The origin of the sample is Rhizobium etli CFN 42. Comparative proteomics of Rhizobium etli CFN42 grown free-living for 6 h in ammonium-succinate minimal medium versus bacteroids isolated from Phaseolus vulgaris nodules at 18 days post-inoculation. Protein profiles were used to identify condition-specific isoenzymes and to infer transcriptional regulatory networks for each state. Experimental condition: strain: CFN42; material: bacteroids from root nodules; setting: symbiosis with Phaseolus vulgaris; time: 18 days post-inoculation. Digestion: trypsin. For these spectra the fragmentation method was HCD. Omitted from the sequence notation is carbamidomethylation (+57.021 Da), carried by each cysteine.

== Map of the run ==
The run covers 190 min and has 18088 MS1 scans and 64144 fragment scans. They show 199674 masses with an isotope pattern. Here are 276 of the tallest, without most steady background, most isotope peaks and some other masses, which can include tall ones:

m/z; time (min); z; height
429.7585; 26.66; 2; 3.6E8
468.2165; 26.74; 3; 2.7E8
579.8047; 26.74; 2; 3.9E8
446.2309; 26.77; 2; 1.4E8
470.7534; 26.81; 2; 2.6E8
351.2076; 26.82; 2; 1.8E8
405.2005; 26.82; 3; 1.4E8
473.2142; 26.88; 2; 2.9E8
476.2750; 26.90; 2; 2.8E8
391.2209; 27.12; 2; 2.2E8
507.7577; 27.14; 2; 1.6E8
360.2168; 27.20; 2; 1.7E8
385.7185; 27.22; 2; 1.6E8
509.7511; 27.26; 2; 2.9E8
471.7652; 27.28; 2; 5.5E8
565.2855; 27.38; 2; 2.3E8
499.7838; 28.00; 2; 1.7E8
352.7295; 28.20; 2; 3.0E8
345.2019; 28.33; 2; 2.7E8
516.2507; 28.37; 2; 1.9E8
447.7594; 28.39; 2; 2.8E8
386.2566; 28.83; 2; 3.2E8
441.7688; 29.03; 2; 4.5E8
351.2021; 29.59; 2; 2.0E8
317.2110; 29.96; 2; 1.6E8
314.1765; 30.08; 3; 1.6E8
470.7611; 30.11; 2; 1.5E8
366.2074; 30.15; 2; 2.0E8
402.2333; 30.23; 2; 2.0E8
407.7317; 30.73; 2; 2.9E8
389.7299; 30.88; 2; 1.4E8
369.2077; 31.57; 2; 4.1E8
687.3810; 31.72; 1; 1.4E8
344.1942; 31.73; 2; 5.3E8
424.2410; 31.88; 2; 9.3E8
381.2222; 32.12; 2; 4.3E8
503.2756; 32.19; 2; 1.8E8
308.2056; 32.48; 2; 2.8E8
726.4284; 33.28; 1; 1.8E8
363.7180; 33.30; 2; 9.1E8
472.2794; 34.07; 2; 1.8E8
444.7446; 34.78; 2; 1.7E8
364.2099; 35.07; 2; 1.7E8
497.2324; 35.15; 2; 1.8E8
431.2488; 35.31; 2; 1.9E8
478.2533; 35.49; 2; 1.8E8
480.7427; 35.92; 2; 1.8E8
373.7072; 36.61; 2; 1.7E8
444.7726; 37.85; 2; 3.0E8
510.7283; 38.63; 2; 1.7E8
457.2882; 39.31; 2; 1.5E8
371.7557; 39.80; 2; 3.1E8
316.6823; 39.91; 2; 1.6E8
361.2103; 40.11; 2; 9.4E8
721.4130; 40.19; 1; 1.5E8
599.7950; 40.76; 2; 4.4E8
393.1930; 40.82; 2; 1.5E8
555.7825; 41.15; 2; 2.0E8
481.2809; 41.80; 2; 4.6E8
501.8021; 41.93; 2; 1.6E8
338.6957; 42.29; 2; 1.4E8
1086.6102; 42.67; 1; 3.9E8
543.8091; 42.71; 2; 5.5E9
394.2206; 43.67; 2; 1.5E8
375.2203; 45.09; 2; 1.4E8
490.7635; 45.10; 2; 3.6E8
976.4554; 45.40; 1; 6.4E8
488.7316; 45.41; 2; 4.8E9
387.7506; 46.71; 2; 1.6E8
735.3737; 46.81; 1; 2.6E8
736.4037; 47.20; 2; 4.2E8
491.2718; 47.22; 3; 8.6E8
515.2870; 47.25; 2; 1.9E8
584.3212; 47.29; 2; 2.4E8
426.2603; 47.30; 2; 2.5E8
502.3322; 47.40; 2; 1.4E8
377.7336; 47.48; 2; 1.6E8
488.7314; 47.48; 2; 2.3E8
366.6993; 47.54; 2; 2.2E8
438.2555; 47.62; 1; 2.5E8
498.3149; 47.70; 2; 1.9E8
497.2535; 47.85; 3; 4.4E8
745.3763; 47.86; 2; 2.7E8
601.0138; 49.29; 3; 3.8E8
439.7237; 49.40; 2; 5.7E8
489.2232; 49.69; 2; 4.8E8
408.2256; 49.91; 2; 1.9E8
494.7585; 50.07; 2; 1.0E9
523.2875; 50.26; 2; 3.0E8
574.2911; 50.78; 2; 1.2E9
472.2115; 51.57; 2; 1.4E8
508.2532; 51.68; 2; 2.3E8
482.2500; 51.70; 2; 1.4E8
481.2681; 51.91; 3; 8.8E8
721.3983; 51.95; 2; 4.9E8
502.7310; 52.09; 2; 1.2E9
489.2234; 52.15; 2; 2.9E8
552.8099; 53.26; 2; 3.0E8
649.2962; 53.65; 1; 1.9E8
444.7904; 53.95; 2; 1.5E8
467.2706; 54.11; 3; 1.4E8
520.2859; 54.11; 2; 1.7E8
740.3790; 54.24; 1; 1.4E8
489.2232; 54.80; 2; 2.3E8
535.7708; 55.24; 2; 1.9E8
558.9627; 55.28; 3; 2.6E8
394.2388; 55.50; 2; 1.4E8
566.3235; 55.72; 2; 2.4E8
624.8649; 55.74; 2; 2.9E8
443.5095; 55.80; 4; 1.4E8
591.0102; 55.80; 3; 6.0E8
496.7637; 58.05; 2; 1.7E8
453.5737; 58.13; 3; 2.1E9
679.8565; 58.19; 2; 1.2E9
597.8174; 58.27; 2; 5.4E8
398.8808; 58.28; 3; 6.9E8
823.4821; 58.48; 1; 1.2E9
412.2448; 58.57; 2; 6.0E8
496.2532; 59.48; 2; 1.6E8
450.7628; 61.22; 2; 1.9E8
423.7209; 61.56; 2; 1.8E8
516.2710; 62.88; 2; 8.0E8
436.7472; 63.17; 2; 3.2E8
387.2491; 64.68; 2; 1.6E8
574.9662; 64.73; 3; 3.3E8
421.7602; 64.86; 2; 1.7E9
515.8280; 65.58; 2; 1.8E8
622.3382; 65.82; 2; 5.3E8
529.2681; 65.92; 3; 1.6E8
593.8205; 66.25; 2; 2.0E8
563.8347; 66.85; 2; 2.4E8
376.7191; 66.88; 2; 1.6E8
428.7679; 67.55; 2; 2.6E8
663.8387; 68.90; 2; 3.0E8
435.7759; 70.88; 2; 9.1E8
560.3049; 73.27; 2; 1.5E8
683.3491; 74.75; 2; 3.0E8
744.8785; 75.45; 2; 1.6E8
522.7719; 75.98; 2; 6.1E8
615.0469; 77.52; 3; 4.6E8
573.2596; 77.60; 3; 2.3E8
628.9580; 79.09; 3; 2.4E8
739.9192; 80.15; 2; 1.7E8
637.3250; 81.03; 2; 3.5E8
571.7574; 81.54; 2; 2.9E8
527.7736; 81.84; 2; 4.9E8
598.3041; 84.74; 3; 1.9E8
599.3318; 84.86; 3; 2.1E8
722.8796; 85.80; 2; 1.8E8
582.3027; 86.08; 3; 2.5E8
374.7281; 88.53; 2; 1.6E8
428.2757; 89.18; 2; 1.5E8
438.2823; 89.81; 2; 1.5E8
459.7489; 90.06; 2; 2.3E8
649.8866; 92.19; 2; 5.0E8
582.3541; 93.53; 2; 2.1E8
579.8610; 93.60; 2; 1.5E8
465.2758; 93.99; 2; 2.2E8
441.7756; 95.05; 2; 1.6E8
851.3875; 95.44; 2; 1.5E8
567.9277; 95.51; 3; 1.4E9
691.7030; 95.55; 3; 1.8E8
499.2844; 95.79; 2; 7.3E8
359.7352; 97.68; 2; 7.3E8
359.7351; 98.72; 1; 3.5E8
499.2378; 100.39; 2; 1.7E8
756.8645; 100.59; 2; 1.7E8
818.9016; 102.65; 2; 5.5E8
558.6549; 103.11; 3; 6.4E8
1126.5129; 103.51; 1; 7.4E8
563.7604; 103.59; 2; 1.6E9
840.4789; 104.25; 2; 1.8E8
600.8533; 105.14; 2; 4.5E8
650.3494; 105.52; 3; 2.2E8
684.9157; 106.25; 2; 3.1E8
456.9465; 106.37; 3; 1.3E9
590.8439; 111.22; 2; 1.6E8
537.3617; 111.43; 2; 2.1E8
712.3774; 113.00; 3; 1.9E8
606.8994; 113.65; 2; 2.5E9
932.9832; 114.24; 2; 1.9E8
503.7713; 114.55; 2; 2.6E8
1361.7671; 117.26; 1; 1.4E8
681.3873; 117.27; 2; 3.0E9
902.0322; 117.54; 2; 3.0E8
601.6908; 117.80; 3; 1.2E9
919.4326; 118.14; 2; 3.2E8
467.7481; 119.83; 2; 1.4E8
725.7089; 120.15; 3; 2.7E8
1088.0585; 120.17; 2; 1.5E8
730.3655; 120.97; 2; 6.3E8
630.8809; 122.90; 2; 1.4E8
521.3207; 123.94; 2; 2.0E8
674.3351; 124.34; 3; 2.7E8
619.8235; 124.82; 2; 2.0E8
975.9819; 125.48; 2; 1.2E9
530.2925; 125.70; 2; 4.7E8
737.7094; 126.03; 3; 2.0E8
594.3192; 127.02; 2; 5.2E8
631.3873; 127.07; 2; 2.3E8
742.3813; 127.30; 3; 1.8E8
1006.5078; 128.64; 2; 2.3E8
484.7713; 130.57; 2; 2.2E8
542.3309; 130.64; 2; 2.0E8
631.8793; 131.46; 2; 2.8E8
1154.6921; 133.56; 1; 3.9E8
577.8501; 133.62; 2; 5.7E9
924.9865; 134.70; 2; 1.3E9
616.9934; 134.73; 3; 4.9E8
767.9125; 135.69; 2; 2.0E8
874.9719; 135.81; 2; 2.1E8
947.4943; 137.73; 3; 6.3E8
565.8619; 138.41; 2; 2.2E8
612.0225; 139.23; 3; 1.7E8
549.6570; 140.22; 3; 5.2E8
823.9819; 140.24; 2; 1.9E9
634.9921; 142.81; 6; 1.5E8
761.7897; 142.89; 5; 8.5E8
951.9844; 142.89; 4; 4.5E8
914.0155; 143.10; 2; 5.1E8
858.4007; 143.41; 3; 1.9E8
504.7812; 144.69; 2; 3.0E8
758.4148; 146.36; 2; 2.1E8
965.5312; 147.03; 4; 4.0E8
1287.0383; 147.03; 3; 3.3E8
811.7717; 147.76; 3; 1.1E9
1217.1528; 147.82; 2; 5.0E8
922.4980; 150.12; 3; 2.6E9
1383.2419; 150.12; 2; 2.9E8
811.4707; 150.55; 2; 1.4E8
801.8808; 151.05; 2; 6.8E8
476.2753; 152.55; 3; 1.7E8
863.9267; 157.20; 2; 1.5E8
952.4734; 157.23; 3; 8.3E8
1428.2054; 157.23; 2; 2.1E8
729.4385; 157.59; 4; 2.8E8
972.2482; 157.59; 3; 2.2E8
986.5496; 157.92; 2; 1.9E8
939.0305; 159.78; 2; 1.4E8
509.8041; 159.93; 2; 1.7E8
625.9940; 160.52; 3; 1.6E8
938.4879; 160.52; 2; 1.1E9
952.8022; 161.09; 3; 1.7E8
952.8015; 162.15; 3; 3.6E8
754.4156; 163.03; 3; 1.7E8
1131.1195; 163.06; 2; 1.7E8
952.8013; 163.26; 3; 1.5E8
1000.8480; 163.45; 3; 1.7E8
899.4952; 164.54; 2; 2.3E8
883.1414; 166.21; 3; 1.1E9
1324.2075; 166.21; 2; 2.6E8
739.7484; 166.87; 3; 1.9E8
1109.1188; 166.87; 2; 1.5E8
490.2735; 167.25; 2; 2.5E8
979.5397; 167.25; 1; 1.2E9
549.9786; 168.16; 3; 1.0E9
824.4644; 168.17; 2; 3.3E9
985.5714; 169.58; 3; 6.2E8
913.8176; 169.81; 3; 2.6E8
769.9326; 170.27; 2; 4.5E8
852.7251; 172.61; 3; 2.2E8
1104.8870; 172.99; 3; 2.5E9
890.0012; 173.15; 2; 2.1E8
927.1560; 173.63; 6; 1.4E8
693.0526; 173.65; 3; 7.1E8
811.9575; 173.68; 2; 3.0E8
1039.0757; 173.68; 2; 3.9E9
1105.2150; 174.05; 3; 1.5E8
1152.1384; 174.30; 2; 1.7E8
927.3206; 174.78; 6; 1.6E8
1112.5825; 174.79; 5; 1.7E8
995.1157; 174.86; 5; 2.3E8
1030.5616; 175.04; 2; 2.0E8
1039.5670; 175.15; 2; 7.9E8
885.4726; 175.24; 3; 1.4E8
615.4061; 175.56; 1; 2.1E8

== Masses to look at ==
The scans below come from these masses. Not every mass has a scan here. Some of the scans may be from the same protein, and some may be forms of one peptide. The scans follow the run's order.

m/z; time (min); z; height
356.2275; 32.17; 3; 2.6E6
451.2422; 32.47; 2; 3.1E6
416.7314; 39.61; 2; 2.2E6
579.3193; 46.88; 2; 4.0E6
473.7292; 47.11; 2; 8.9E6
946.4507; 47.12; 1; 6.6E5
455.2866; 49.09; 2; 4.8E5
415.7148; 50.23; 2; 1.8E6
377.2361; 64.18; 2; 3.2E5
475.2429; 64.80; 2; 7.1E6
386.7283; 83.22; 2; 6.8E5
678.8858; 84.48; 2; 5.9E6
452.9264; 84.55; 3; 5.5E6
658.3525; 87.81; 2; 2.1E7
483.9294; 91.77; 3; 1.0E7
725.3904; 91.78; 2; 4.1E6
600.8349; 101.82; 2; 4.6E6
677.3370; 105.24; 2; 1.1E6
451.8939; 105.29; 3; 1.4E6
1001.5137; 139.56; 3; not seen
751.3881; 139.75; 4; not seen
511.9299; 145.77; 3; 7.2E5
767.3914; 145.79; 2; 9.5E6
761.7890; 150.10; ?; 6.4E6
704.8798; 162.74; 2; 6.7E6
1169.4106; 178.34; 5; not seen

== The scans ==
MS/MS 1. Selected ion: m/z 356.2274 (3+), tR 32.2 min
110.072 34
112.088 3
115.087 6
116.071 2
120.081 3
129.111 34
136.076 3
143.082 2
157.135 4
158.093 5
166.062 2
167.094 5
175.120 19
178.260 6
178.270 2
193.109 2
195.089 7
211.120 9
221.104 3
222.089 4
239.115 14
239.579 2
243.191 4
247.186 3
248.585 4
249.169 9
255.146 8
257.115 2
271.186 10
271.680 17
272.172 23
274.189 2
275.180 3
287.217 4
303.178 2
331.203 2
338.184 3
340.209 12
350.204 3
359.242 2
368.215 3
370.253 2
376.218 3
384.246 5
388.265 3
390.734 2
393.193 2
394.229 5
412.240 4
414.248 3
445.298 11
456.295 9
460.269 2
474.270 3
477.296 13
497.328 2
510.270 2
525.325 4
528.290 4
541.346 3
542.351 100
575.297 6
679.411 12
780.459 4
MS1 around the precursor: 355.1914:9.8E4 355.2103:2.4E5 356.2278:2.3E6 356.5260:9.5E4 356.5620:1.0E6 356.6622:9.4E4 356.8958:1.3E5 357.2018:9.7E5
Assigned peaks: 112.088 [Imm-R-NH3], 129.111 [a1], 158.093 [y1-NH3], 175.120 [y1], 359.242 [y3], 456.295 [y4]
Putative peptide: RRLSPPALR picked at isotope +1, speculative; or LRLLDPALR, speculative
The fragments do not clearly separate these candidates.

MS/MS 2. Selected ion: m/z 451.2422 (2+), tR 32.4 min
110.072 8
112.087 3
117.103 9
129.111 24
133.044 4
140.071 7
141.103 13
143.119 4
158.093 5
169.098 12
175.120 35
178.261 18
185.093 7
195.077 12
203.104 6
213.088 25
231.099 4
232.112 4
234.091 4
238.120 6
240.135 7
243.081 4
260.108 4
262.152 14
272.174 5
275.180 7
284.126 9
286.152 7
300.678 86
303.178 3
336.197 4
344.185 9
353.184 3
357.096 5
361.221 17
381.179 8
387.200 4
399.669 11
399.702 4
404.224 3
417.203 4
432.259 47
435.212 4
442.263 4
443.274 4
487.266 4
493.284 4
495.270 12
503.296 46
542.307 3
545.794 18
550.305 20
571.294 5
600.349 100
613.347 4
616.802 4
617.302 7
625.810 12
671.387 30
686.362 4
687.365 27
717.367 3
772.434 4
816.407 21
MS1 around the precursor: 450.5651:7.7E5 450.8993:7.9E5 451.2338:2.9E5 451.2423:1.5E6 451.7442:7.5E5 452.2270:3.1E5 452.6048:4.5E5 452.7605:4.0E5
Assigned peaks: 112.087 [Imm-R-NH3], 141.103 [internal-AP-CO], 158.093 [y1-NH3], 169.098 [internal-AP], 175.120 [y1], 203.104 [a2], 213.088 [b2-H2O], 231.099 [b2], 240.135 [internal-APA], 262.152 [y2], 284.126 [b3-H2O], 300.678 [y6²⁺], 336.197 [y7²⁺], 361.221 [y3], 381.179 [b4-H2O], 432.259 [y4], 503.296 [y5], 600.349 [y6], 671.387 [y7], 772.434 [y8]
Putative peptide: ETAPAAVSR, firm

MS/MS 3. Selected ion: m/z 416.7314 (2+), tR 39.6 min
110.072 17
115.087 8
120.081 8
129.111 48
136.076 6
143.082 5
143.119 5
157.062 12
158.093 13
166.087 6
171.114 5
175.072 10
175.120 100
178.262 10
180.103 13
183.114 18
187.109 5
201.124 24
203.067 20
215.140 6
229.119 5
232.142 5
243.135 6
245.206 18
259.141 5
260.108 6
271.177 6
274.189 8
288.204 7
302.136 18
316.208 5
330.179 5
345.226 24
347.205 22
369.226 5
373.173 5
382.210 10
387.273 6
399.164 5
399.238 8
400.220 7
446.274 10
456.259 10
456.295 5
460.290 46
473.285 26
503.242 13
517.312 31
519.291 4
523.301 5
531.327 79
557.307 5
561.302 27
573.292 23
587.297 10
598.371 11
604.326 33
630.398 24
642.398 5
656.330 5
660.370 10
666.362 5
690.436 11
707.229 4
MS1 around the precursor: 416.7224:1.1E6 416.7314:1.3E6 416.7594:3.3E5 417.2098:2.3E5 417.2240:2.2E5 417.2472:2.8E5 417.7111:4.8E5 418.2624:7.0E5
Assigned peaks: 158.093 [y1-NH3], 175.072 [a2], 175.120 [y1], 203.067 [b2], 259.141 [y2-NH3], 302.136 [b3], 330.179 [y3-NH3], 347.205 [y3], 373.173 [b4], 460.290 [y4], 531.327 [y5], 630.398 [y6]
Putative peptide: SDVAIATR, firm

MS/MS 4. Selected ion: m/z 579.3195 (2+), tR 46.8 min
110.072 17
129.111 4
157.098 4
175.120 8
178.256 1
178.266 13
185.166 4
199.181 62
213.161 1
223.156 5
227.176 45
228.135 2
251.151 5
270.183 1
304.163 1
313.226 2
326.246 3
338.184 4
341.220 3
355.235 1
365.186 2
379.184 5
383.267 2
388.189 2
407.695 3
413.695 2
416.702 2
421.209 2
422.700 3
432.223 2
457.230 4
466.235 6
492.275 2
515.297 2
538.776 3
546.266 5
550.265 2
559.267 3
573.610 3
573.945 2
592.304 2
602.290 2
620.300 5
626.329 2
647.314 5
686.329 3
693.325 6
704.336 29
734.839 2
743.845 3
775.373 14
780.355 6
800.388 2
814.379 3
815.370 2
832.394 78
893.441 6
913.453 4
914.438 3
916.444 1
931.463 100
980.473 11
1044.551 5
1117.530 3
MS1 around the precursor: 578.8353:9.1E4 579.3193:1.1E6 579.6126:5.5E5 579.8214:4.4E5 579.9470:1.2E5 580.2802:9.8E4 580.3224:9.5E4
Assigned peaks: 157.098 [internal-VG], 175.120 [y1], 185.166 [internal-IV-CO], 199.181 [a2], 213.161 [internal-IV], 227.176 [b2], 228.135 [internal-VGA], 270.183 [internal-IVG], 304.163 [y2], 326.246 [b3], 341.220 [internal-IVGA], 379.184 [y7-H2O²⁺], 383.267 [b4], 388.189 [y7²⁺], 407.695 [y8-H2O²⁺], 416.702 [y8²⁺], 432.223 [y3], 457.230 [y9-H2O²⁺], 466.235 [y9²⁺], 546.266 [y4], 647.314 [y5], 686.329 [y6-H2O], 704.336 [y6], 775.373 [y7], 814.379 [y8-H2O], 815.370 [y8-NH3], 832.394 [y8], 913.453 [y9-H2O], 914.438 [y9-NH3], 931.463 [y9], 1044.551 [y10]
Putative peptide: IIVGAGTNQER, firm
Another precursor seems to contribute: HLMTHHSLSPEEYR (3+, m/z 579.61): 251.151 [b2], 338.184 [y2], 620.300 [b5], 693.325 [y5], 780.355 [y6], 893.441 [y7], 980.473 [y8], 1117.530 [y9]

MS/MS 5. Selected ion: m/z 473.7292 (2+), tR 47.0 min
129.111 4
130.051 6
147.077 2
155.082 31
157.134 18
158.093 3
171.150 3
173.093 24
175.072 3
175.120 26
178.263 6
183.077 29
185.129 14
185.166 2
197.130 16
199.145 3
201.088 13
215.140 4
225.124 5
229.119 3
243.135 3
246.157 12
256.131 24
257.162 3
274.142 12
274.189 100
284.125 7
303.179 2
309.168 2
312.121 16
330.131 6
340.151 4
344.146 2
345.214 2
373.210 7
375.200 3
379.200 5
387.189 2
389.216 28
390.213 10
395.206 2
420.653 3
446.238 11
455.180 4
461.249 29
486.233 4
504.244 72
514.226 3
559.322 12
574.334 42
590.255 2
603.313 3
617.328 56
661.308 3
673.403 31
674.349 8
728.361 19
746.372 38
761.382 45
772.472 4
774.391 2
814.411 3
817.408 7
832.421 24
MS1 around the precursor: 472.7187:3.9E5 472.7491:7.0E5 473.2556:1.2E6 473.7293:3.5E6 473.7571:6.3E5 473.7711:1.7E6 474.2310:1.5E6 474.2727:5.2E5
Assigned peaks: 158.093 [y1-NH3], 173.093 [a2], 175.120 [y1], 183.077 [b2-H2O], 201.088 [b2], 215.140 [internal-EL-CO], 225.124 [internal-EL-H2O], 229.119 [internal-LD], 243.135 [internal-EL], 257.162 [y2-NH3], 274.189 [y2], 309.168 [y5²⁺], 312.121 [b3-H2O], 330.131 [b3], 344.146 [internal-LDD], 389.216 [y3], 486.233 [y4-H2O], 504.244 [y4], 617.328 [y5], 728.361 [y6-H2O], 746.372 [y6], 817.408 [y7]
Putative peptide: EAELDDVR, firm

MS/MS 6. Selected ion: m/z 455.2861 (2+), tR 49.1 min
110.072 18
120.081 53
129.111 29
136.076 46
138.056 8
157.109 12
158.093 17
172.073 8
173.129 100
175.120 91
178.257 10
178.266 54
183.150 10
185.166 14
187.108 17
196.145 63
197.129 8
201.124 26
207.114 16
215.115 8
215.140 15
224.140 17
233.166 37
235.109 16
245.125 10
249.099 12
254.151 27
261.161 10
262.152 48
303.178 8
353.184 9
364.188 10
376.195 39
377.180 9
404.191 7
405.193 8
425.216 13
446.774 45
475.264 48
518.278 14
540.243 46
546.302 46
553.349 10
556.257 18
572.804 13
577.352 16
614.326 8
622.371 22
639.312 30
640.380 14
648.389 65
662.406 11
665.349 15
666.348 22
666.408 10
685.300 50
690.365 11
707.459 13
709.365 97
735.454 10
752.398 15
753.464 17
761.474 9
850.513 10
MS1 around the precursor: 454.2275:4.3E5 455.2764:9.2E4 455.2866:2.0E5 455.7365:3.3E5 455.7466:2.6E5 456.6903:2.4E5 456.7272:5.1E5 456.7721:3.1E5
Assigned peaks: 157.109 [y1-H2O], 158.093 [y1-NH3], 175.120 [y1], 303.178 [b6-NH3²⁺], 446.774 [precursor-NH3²⁺], 553.349 [y5], 622.371 [b6], 640.380 [y6], 707.459 [a7], 735.454 [b7], 753.464 [y7]
Putative peptide: RLSPPALR, good

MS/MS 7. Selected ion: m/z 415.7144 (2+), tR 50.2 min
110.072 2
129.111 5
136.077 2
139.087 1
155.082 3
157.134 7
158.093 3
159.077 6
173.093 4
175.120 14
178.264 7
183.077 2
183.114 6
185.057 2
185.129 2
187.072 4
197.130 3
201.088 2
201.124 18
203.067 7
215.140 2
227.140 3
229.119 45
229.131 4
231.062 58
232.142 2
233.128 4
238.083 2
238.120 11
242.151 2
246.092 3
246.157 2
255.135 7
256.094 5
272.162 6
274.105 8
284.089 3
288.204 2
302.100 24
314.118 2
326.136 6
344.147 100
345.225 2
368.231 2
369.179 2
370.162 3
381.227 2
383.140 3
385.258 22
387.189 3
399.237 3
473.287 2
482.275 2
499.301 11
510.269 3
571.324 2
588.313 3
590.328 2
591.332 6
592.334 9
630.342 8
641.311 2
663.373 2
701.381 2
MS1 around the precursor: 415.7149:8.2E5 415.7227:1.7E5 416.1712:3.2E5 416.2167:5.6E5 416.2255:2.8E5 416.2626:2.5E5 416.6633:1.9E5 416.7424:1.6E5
Assigned peaks: 158.093 [y1-NH3], 173.093 [a2], 175.120 [y1], 183.077 [b2-H2O], 201.088 [b2], 288.204 [y2], 314.118 [b3-H2O], 368.231 [y3-NH3], 385.258 [y3], 482.275 [y4-NH3], 499.301 [y4], 630.342 [y5], 701.381 [y6]
Putative peptide: EAMNPLR, firm

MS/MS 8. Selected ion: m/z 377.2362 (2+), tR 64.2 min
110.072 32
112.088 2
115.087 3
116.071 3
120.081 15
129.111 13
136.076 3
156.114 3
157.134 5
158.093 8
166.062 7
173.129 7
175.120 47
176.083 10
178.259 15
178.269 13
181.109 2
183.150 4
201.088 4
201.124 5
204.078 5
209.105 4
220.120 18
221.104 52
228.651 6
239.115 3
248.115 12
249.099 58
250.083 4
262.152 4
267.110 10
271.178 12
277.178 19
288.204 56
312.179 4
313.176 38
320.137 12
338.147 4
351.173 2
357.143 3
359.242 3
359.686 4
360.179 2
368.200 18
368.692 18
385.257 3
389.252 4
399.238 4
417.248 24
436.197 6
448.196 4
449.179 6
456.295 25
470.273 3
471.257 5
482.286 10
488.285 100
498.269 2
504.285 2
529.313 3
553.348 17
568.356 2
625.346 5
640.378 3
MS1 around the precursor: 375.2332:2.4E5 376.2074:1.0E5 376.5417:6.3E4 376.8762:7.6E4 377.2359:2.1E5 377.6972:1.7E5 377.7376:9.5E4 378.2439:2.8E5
Compared with scan 6, this peptide measures about 156.10 Da lighter. Recurring here: scan 6's y1, y5 and y6.
Assigned peaks: 112.088 [Imm-R-NH3], 158.093 [y1-NH3], 173.129 [a2], 175.120 [y1], 201.124 [b2], 228.651 [y4²⁺], 271.178 [y2-NH3], 277.178 [y5²⁺], 288.204 [y2], 312.179 [y6-NH3²⁺], 359.242 [y3], 456.295 [y4], 553.348 [y5], 640.378 [y6]
Putative peptide: LSPPALR, firm

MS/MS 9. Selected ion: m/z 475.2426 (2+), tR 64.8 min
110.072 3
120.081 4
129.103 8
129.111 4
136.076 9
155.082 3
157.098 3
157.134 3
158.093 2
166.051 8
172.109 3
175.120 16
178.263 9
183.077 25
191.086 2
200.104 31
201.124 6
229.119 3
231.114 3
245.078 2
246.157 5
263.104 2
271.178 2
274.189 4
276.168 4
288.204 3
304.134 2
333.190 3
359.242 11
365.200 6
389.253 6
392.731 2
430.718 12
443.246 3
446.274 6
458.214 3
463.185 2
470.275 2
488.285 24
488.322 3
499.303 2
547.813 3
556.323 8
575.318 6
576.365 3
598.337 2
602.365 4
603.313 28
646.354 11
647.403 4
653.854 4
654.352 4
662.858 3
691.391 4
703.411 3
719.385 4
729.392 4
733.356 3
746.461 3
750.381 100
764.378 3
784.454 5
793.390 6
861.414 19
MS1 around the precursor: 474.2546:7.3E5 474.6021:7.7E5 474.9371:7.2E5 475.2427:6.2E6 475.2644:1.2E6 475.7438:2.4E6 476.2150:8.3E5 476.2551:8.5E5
Assigned peaks: 120.081 [Imm-F], 158.093 [y1-NH3], 172.109 [a2], 175.120 [y1], 183.077 [b2-NH3], 200.104 [b2], 245.078 [internal-DE], 263.104 [internal-FD], 271.178 [y2-NH3], 288.204 [y2], 359.242 [y3], 430.718 [y7-H2O²⁺], 463.185 [internal-FDEA], 470.275 [y4-H2O], 488.285 [y4], 603.313 [y5], 733.356 [y6-NH3], 750.381 [y6], 861.414 [y7-NH3]
Putative peptide: AQFDEALR, firm

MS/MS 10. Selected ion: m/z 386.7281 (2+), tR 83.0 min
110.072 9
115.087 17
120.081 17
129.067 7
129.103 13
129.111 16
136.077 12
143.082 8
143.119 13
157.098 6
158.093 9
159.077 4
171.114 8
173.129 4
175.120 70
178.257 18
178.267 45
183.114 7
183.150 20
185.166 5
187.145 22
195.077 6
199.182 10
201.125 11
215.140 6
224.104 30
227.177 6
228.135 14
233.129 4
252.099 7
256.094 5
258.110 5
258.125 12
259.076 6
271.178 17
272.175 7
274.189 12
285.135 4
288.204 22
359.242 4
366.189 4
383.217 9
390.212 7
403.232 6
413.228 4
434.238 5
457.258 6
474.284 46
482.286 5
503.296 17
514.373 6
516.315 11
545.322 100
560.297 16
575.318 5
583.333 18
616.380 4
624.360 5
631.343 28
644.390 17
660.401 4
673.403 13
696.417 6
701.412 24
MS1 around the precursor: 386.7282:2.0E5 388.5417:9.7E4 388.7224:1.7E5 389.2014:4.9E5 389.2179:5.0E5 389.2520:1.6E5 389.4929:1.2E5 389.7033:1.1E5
Assigned peaks: 129.067 [b2], 158.093 [y1-NH3], 175.120 [y1], 228.135 [b3], 271.178 [y2-NH3], 288.204 [y2], 457.258 [y3-NH3], 474.284 [y3], 545.322 [y4], 644.390 [y5], 701.412 [y6]
Putative peptide: AGVAWLR, firm

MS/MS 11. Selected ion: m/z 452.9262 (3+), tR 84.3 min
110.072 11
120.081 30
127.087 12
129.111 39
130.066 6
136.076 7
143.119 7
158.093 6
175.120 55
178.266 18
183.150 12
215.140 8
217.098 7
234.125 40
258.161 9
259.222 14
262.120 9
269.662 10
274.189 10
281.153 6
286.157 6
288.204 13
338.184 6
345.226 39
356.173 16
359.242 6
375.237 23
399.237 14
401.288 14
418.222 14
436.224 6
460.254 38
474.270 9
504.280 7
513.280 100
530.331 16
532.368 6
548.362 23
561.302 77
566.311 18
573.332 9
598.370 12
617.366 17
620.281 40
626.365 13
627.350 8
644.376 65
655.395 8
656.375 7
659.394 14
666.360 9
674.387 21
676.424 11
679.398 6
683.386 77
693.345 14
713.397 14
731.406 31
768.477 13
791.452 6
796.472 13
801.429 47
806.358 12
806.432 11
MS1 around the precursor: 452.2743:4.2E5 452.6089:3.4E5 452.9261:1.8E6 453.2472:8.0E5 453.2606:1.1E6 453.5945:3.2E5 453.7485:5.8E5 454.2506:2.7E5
Assigned peaks: 127.087 [b2-NH3²⁺], 158.093 [y1-NH3], 175.120 [y1], 215.140 [internal-LT], 274.189 [y2], 281.153 [y5²⁺], 345.226 [y3], 399.237 [b3], 460.254 [y4], 513.280 [b4], 561.302 [y5], 598.370 [a5], 626.365 [b5], 655.395 [a6], 656.375 [y6-H2O], 666.360 [b6-NH3], 674.387 [y6], 683.386 [b6], 713.397 [y7-H2O], 731.406 [y7], 768.477 [a7], 796.472 [b7]
Putative peptide: RLENLGLTDAVR, firm

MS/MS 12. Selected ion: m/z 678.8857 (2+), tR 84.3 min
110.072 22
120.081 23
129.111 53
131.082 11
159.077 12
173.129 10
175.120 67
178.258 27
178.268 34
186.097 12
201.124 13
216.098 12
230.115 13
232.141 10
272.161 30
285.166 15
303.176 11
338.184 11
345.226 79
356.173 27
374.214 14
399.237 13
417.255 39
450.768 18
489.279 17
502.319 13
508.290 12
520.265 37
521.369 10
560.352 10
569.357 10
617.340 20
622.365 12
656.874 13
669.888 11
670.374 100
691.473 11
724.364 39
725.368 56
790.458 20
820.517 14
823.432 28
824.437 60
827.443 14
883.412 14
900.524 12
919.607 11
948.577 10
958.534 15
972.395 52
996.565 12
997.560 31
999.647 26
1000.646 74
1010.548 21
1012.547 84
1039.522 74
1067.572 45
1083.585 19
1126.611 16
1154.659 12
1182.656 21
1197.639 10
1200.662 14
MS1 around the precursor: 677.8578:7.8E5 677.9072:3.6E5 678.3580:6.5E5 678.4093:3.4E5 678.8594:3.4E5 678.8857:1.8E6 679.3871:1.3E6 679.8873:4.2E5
Same neutral mass as scan 11, in a different charge state and at about the same time. Shared peaks include scan 11's b3, y1 and y3.
Assigned peaks: 175.120 [y1], 272.161 [internal-GLT], 345.226 [y3], 399.237 [b3], 669.888 [precursor-H2O²⁺], 670.374 [precursor-NH3²⁺], 958.534 [y9], 1012.547 [b9], 1083.585 [b10], 1154.659 [a11], 1182.656 [b11], 1200.662 [y11]
Putative peptide: RLENLGLTDAVR, good

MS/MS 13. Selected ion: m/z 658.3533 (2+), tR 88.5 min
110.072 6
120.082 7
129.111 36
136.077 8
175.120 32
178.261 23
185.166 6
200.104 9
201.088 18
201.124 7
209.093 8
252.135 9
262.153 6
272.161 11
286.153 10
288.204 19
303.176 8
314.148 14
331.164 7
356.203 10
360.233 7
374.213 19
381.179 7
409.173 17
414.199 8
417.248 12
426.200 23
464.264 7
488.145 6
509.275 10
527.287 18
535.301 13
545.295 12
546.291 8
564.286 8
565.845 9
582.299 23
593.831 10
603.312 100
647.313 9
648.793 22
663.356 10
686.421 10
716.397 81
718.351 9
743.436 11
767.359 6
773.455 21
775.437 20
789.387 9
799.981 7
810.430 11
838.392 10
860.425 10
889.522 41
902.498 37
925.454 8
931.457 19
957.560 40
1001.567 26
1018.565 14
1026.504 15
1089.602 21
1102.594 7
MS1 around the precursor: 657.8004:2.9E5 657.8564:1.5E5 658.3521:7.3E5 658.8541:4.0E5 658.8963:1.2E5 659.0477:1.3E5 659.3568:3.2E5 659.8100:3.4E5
Assigned peaks: 175.120 [y1], 286.153 [a5], 288.204 [y2], 314.148 [b5], 593.831 [y12²⁺], 686.421 [y6], 773.455 [y7], 902.498 [y8], 1001.567 [y9]
Putative peptide: GAGGAVESGELVIR picked at isotope +1, good

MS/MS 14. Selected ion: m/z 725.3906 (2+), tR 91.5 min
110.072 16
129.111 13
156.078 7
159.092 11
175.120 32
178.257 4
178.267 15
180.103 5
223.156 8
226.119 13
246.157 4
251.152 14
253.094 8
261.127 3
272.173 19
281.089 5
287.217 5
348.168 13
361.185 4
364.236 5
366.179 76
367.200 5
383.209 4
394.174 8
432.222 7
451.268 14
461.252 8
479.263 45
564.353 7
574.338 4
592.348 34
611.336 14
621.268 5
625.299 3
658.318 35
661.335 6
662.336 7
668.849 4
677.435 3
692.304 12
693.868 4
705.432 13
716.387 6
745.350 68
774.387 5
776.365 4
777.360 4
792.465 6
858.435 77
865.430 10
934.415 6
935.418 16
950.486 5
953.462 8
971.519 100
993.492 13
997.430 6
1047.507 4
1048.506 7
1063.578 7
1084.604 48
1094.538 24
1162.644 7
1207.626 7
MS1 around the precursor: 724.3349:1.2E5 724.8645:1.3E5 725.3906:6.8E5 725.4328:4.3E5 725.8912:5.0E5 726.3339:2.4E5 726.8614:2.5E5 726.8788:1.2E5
Assigned peaks: 110.072 [Imm-H], 175.120 [y1], 223.156 [internal-HL-CO], 251.152 [internal-HL], 253.094 [internal-DH], 348.168 [b3-H2O], 361.185 [y3], 364.236 [internal-HLL], 366.179 [b3], 432.222 [y4], 451.268 [a4], 461.252 [b4-H2O], 479.263 [b4], 564.353 [a5], 574.338 [b5-H2O], 592.348 [b5], 611.336 [y11²⁺], 658.318 [y6], 668.849 [y12²⁺], 677.435 [a6], 705.432 [b6], 716.387 [precursor-H2O²⁺], 745.350 [y7], 792.465 [b7], 858.435 [y8], 971.519 [y9], 1084.604 [y10]
Putative peptide: IDHLLLSPEAADR, firm

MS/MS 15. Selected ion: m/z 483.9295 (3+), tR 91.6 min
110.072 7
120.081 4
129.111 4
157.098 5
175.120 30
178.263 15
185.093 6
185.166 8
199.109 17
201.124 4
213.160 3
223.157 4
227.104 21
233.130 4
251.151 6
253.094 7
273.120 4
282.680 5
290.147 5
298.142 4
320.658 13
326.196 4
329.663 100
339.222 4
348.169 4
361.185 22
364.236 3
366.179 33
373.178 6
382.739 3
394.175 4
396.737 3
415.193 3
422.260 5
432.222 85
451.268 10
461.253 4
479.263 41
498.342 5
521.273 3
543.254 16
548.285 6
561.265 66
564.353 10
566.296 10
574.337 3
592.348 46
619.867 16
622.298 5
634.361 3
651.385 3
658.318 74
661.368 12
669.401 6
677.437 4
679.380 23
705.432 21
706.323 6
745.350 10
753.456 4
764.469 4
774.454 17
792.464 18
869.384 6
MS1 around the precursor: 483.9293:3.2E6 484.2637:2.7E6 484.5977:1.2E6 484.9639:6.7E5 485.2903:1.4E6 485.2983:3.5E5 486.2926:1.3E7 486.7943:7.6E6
Same neutral mass as scan 14, at another charge and at about the same time. Shared peaks include scan 14's b5, b6, b7, y1, y3, y4, y6 and y7.
Assigned peaks: 110.072 [Imm-H], 157.098 [internal-SP-CO], 175.120 [y1], 185.093 [internal-SP], 199.109 [internal-PE-CO], 201.124 [a2], 223.157 [internal-HL-CO], 227.104 [internal-PE], 251.151 [internal-HL], 253.094 [internal-DH], 273.120 [y2-NH3], 290.147 [y2], 298.142 [internal-PEA], 320.658 [y6-H2O²⁺], 329.663 [y6²⁺], 348.169 [b3-H2O], 361.185 [y3], 364.236 [internal-HLL], 366.179 [b3], 373.178 [y7²⁺], 396.737 [b7²⁺], 415.193 [y4-NH3], 432.222 [y4], 451.268 [a4], 461.253 [b4-H2O], 479.263 [b4], 543.254 [y5-H2O], 561.265 [y5], 564.353 [a5], 574.337 [b5-H2O], 592.348 [b5], 658.318 [y6], 677.437 [a6], 705.432 [b6], 745.350 [y7], 764.469 [a7], 774.454 [b7-H2O], 792.464 [b7]
Putative peptide: IDHLLLSPEAADR, firm

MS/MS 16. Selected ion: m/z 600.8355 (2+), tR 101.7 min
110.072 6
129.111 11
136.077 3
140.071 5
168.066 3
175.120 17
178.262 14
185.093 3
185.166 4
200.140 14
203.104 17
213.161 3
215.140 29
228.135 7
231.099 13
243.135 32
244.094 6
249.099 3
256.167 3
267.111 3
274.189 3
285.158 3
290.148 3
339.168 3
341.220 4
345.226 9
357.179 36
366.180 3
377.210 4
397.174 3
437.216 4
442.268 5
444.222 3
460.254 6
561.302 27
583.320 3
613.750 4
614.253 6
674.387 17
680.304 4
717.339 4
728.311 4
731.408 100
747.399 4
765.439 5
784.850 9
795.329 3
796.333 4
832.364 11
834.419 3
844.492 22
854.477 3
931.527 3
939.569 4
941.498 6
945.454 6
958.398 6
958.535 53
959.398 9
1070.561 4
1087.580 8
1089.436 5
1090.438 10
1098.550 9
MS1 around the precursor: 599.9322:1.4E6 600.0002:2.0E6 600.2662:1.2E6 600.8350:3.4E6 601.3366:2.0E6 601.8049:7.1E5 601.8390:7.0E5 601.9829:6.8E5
Relative to scan 11, this peptide measures about 156.10 Da lighter. Recurring here: scan 11's y1, y2, y3, y4, y5, y6 and y7. Moved by the same mass: that scan's b3 to 243.135 (b2 here), b4 to 357.179 (b3 here).
Assigned peaks: 175.120 [y1], 200.140 [internal-NL-CO], 215.140 [a2], 228.135 [internal-NL], 243.135 [b2], 244.094 [internal-EN], 274.189 [y2], 285.158 [internal-NLG], 339.168 [b3-H2O], 345.226 [y3], 357.179 [b3], 460.254 [y4], 561.302 [y5], 674.387 [y6], 731.408 [y7], 844.492 [y8], 958.535 [y9], 1070.561 [y10-NH3], 1087.580 [y10]
Putative peptide: LENLGLTDAVR, firm

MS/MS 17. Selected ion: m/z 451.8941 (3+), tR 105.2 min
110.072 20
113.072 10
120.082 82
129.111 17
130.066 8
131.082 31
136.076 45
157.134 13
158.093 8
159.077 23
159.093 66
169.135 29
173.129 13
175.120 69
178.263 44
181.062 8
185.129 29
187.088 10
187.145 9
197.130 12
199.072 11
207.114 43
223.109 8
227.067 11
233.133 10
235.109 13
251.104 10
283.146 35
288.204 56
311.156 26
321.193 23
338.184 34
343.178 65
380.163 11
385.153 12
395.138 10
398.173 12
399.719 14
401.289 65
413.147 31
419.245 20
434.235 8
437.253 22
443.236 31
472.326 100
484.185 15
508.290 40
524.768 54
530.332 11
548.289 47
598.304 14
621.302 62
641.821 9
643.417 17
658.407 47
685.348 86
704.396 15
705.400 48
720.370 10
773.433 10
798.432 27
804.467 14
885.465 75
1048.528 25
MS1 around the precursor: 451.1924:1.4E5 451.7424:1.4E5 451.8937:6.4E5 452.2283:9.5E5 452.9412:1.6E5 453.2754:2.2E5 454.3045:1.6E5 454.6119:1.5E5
Assigned peaks: 110.072 [Imm-H], 120.082 [Imm-F], 131.082 [a2], 136.076 [Imm-Y], 158.093 [y1-NH3], 159.077 [b2], 175.120 [y1], 207.114 [internal-SF-CO], 223.109 [internal-YS-CO], 235.109 [internal-SF], 251.104 [internal-YS], 338.184 [internal-SIH], 343.178 [y5²⁺], 380.163 [internal-SFY-H2O], 398.173 [internal-SFY], 399.719 [y6²⁺], 419.245 [y3], 434.235 [y7-H2O²⁺], 443.236 [y7²⁺], 548.289 [y4], 598.304 [y9²⁺], 641.821 [y10²⁺], 685.348 [y5], 798.432 [y6], 885.465 [y7]
Putative peptide: ASFYSIHELMR, firm
Another precursor seems to contribute: EDWAIIR (2+, m/z 451.74): 288.204 [y2], 401.289 [y3], 472.326 [y4], 658.407 [y5], 773.433 [y6]

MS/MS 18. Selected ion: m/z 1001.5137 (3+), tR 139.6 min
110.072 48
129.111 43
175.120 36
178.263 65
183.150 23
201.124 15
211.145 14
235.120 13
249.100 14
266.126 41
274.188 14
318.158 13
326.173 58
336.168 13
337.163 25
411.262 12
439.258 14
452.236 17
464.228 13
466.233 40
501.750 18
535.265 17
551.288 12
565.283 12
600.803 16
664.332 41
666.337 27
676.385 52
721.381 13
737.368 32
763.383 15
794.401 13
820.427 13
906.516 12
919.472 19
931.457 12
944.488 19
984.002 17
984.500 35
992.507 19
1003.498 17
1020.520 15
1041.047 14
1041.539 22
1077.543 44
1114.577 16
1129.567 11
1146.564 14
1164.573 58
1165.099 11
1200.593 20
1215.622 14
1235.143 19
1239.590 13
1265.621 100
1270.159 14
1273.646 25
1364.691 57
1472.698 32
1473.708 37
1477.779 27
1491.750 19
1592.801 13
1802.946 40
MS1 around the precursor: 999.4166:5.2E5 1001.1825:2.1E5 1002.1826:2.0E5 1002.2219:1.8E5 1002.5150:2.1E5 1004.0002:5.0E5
Assigned peaks: 110.072 [Imm-H], 175.120 [y1], 183.150 [internal-PL-CO], 201.124 [internal-VT], 211.145 [internal-PL], 235.120 [internal-PH], 266.126 [internal-HQ], 274.188 [y2], 318.158 [b3-H2O], 326.173 [internal-PLD], 336.168 [b3], 337.163 [internal-HQA], 439.258 [internal-PLDI], 464.228 [b4], 535.265 [b5], 565.283 [b11²⁺], 600.803 [b12²⁺], 676.385 [y6], 763.383 [b15²⁺], 919.472 [y8], 992.507 [b10], 1003.498 [y9-NH3], 1020.520 [y9], 1077.543 [y10], 1129.567 [b11], 1146.564 [y11-H2O], 1164.573 [y11], 1200.593 [b12], 1265.621 [y12], 1270.159 [y25²⁺], 1364.691 [y13], 1477.779 [y14], 1592.801 [y15], 1802.946 [y17]
Putative peptide: TPHQAPVFGGHAPLDIVTSGTQDGLMTVR, firm

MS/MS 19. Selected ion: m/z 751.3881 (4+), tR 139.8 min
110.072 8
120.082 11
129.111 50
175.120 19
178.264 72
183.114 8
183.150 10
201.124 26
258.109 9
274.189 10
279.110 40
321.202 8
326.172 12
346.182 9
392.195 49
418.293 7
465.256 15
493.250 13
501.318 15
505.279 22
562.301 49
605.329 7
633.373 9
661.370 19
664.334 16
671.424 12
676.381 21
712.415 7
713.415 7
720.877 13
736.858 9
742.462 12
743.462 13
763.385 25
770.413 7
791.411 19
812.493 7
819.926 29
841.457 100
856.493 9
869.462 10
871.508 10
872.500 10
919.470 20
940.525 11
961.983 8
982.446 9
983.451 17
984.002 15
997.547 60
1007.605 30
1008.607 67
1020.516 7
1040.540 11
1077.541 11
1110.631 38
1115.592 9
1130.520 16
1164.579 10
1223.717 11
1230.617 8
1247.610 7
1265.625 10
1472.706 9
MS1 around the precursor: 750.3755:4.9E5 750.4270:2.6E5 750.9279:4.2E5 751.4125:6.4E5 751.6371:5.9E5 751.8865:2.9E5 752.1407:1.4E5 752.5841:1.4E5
Same neutral mass as scan 18, at another charge and at about the same time. The peaks in common include scan 18's y1, y2, y6, y8, y9, y10, y11 and y12.
Assigned peaks: 110.072 [Imm-H], 120.082 [Imm-F], 175.120 [y1], 274.189 [y2], 676.381 [y6], 763.385 [b15²⁺], 791.411 [y7], 819.926 [b16²⁺], 869.462 [b17²⁺], 919.470 [y8], 1020.516 [y9], 1077.541 [y10], 1164.579 [y11], 1247.610 [y12-H2O], 1265.625 [y12]
Putative peptide: TPHQAPVFGGHAPLDIVTSGTQDGLMTVR, good

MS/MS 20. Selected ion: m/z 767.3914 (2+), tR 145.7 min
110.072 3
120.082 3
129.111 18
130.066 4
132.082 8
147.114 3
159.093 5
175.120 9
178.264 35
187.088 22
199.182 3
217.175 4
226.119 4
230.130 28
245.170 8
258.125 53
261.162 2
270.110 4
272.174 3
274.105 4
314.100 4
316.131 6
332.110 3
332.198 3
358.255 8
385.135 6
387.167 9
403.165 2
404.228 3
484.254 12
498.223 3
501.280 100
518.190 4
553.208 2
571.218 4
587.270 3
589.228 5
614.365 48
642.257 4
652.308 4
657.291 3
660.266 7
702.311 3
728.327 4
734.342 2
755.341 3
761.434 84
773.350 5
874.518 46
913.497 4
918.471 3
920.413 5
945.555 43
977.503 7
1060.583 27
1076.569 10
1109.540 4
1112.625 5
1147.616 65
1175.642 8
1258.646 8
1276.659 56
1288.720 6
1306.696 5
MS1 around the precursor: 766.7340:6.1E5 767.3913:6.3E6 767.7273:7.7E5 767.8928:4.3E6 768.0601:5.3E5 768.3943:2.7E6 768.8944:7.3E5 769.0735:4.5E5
Assigned peaks: 120.082 [Imm-F], 159.093 [Imm-W], 175.120 [y1], 226.119 [internal-PQ], 230.130 [a2], 258.125 [b2], 261.162 [internal-LF], 274.105 [internal-SDA], 314.100 [internal-ESD-H2O], 316.131 [internal-WE], 332.110 [internal-ESD], 332.198 [internal-ALF], 387.167 [b3], 403.165 [internal-WES], 404.228 [y3], 484.254 [y4-NH3], 501.280 [y4], 518.190 [internal-WESD], 571.218 [b5-H2O], 589.228 [b5], 614.365 [y5], 642.257 [b6-H2O], 660.266 [b6], 755.341 [b7-H2O], 761.434 [y6], 773.350 [b7], 874.518 [y7], 920.413 [b8], 945.555 [y8], 1060.583 [y9], 1147.616 [y10], 1258.646 [y11-H2O], 1276.659 [y11]
Putative peptide: AWESDALFLPQTR, firm

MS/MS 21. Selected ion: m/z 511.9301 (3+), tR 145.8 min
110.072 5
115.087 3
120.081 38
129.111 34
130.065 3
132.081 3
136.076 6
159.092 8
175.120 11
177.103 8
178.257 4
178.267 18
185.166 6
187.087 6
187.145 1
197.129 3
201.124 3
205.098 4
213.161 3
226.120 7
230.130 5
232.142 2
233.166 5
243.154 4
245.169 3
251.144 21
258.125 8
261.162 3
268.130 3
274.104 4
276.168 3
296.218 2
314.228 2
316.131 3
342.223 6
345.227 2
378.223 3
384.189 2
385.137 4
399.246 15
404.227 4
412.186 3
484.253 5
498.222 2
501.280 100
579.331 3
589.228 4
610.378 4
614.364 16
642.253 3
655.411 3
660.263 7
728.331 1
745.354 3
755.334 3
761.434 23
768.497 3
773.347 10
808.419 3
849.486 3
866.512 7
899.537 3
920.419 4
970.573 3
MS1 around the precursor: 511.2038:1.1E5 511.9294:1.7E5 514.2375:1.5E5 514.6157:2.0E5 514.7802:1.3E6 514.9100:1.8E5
Same neutral mass as scan 20, in a different charge state and at about the same time. Recurring here: scan 20's b6, b7, b8, y1, y3, y4, y5 and y6.
Assigned peaks: 120.081 [Imm-F], 159.092 [Imm-W], 175.120 [y1], 226.120 [internal-PQ], 230.130 [a2], 233.166 [internal-LF-CO], 251.144 [y4²⁺], 258.125 [b2], 261.162 [internal-LF], 274.104 [internal-SDA], 276.168 [y2], 316.131 [internal-WE], 404.227 [y3], 484.253 [y4-NH3], 501.280 [y4], 589.228 [b5], 614.364 [y5], 642.253 [b6-H2O], 660.263 [b6], 745.354 [a7], 755.334 [b7-H2O], 761.434 [y6], 773.347 [b7], 920.419 [b8]
Putative peptide: AWESDALFLPQTR, firm

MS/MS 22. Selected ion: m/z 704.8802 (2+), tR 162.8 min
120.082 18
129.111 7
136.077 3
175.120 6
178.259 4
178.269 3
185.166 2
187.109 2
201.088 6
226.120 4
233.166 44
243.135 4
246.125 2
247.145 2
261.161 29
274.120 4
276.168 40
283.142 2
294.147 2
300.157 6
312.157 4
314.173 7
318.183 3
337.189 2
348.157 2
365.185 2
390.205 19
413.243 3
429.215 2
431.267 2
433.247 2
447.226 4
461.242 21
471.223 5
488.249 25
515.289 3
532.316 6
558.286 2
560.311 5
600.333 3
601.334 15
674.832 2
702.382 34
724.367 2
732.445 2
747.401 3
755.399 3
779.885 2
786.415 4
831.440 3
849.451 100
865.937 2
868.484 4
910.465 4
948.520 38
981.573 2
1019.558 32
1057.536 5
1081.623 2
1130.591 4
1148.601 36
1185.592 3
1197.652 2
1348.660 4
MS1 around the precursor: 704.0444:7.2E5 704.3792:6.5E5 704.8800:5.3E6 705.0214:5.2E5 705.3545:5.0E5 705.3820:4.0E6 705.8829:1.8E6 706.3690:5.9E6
Assigned peaks: 120.082 [Imm-F], 175.120 [y1], 201.088 [internal-EA], 233.166 [a2], 243.135 [internal-LE], 247.145 [internal-VF], 261.161 [b2], 276.168 [y2], 300.157 [internal-EAV], 314.173 [internal-LEA], 318.183 [internal-AVF], 390.205 [b3], 413.243 [internal-LEAV], 433.247 [a4], 447.226 [internal-EAVF], 461.242 [b4], 471.223 [y4-NH3], 488.249 [y4], 532.316 [a5], 560.311 [b5], 601.334 [y5], 702.382 [y6], 831.440 [y7-H2O], 849.451 [y7], 948.520 [y8], 1019.558 [y9], 1130.591 [y10-H2O], 1148.601 [y10]
Putative peptide: FLEAVFTLPDTR, firm

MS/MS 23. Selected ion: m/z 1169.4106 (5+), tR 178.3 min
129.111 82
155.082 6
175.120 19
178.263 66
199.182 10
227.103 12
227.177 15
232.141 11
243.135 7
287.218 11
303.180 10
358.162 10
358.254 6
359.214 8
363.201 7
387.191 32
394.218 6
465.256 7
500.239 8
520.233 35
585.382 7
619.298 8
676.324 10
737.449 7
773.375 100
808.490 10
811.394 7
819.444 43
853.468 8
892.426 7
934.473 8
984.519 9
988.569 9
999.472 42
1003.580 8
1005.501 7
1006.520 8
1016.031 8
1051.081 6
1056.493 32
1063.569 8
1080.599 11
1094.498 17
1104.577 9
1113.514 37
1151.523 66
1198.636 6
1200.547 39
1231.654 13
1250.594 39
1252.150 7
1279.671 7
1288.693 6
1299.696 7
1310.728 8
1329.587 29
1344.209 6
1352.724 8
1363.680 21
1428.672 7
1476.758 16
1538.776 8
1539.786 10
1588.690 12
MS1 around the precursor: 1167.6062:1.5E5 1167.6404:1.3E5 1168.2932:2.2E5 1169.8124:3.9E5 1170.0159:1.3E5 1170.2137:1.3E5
Assigned peaks: no assignments
Putative peptide: unassigned

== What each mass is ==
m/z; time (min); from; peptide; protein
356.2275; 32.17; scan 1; RRLSPPALR picked at isotope +1 (only a guess); Hypothetical conserved protein (Q2K054), if the peptide is right
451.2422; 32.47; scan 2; ETAPAAVSR; Probable SAM-dependent methyltransferase protein (Q2KD70)
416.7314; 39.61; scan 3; SDVAIATR; Probable amino acid ABC transporter, substrate-binding protein (Q2K158)
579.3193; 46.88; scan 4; IIVGAGTNQER; Probable amino acid ABC transporter, substrate-binding protein (Q2K158)
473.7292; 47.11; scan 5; EAELDDVR; tatB
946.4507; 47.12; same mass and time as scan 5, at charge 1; EAELDDVR; tatB
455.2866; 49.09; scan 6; RLSPPALR; Hypothetical conserved protein (Q2K054)
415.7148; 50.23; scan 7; EAMNPLR; tatB
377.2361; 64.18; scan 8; LSPPALR; Hypothetical conserved protein (Q2K054)
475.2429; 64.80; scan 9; AQFDEALR; tatB
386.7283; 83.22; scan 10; AGVAWLR; Hypothetical conserved protein (Q2K054)
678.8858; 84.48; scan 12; RLENLGLTDAVR; xthA2
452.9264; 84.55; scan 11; RLENLGLTDAVR; xthA2
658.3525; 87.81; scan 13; GAGGAVESGELVIR picked at isotope +1; Probable SAM-dependent methyltransferase protein (Q2KD70)
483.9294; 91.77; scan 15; IDHLLLSPEAADR; xthA2
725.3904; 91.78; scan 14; IDHLLLSPEAADR; xthA2
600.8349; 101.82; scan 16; LENLGLTDAVR; xthA2
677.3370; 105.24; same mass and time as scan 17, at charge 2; ASFYSIHELMR; Probable SAM-dependent methyltransferase protein (Q2KD70)
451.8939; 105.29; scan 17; ASFYSIHELMR; Probable SAM-dependent methyltransferase protein (Q2KD70)
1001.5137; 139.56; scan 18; TPHQAPVFGGHAPLDIVTSGTQDGLMTVR; Hypothetical conserved protein (Q2K054)
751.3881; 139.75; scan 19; TPHQAPVFGGHAPLDIVTSGTQDGLMTVR; Hypothetical conserved protein (Q2K054)
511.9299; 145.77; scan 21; AWESDALFLPQTR; xthA2
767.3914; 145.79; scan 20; AWESDALFLPQTR; xthA2
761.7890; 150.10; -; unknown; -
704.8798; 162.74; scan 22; FLEAVFTLPDTR; xthA2
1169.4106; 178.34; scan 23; unknown; -

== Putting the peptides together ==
- Scans 2, 13 and 17: 3 peptides of Probable SAM-dependent methyltransferase protein (RHE_CH00394, Q2KD70). These scans cover residues 45-53, 312-322 and 327-340 of its 364 residues.
- Scans 3 and 4: 2 peptides of Probable amino acid ABC transporter, substrate-binding protein (RHE_PC00009, Q2K158). These scans cover residues 199-209 and 280-287 of its 336 residues.
- Scans 5, 7 and 9: 3 peptides of Sec-independent protein translocase protein TatB (tatB, Q2K969). These scans cover residues 48-63 and 80-86 of its 206 residues.
- Scans 6, 8, 10, 18 and 19: 4 peptides of Hypothetical conserved protein (RHE_PE00061, Q2K054). These scans cover residues 26-33 and 103-138 of its 170 residues. Scan 1 may belong here too.
- Scans 11, 12, 14, 15, 16, 20, 21 and 22: 5 peptides of Exodeoxyribonuclease III protein (xthA2, Q2K978). These scans cover residues 91-102, 166-178, 183-194 and 221-233 of its 263 residues.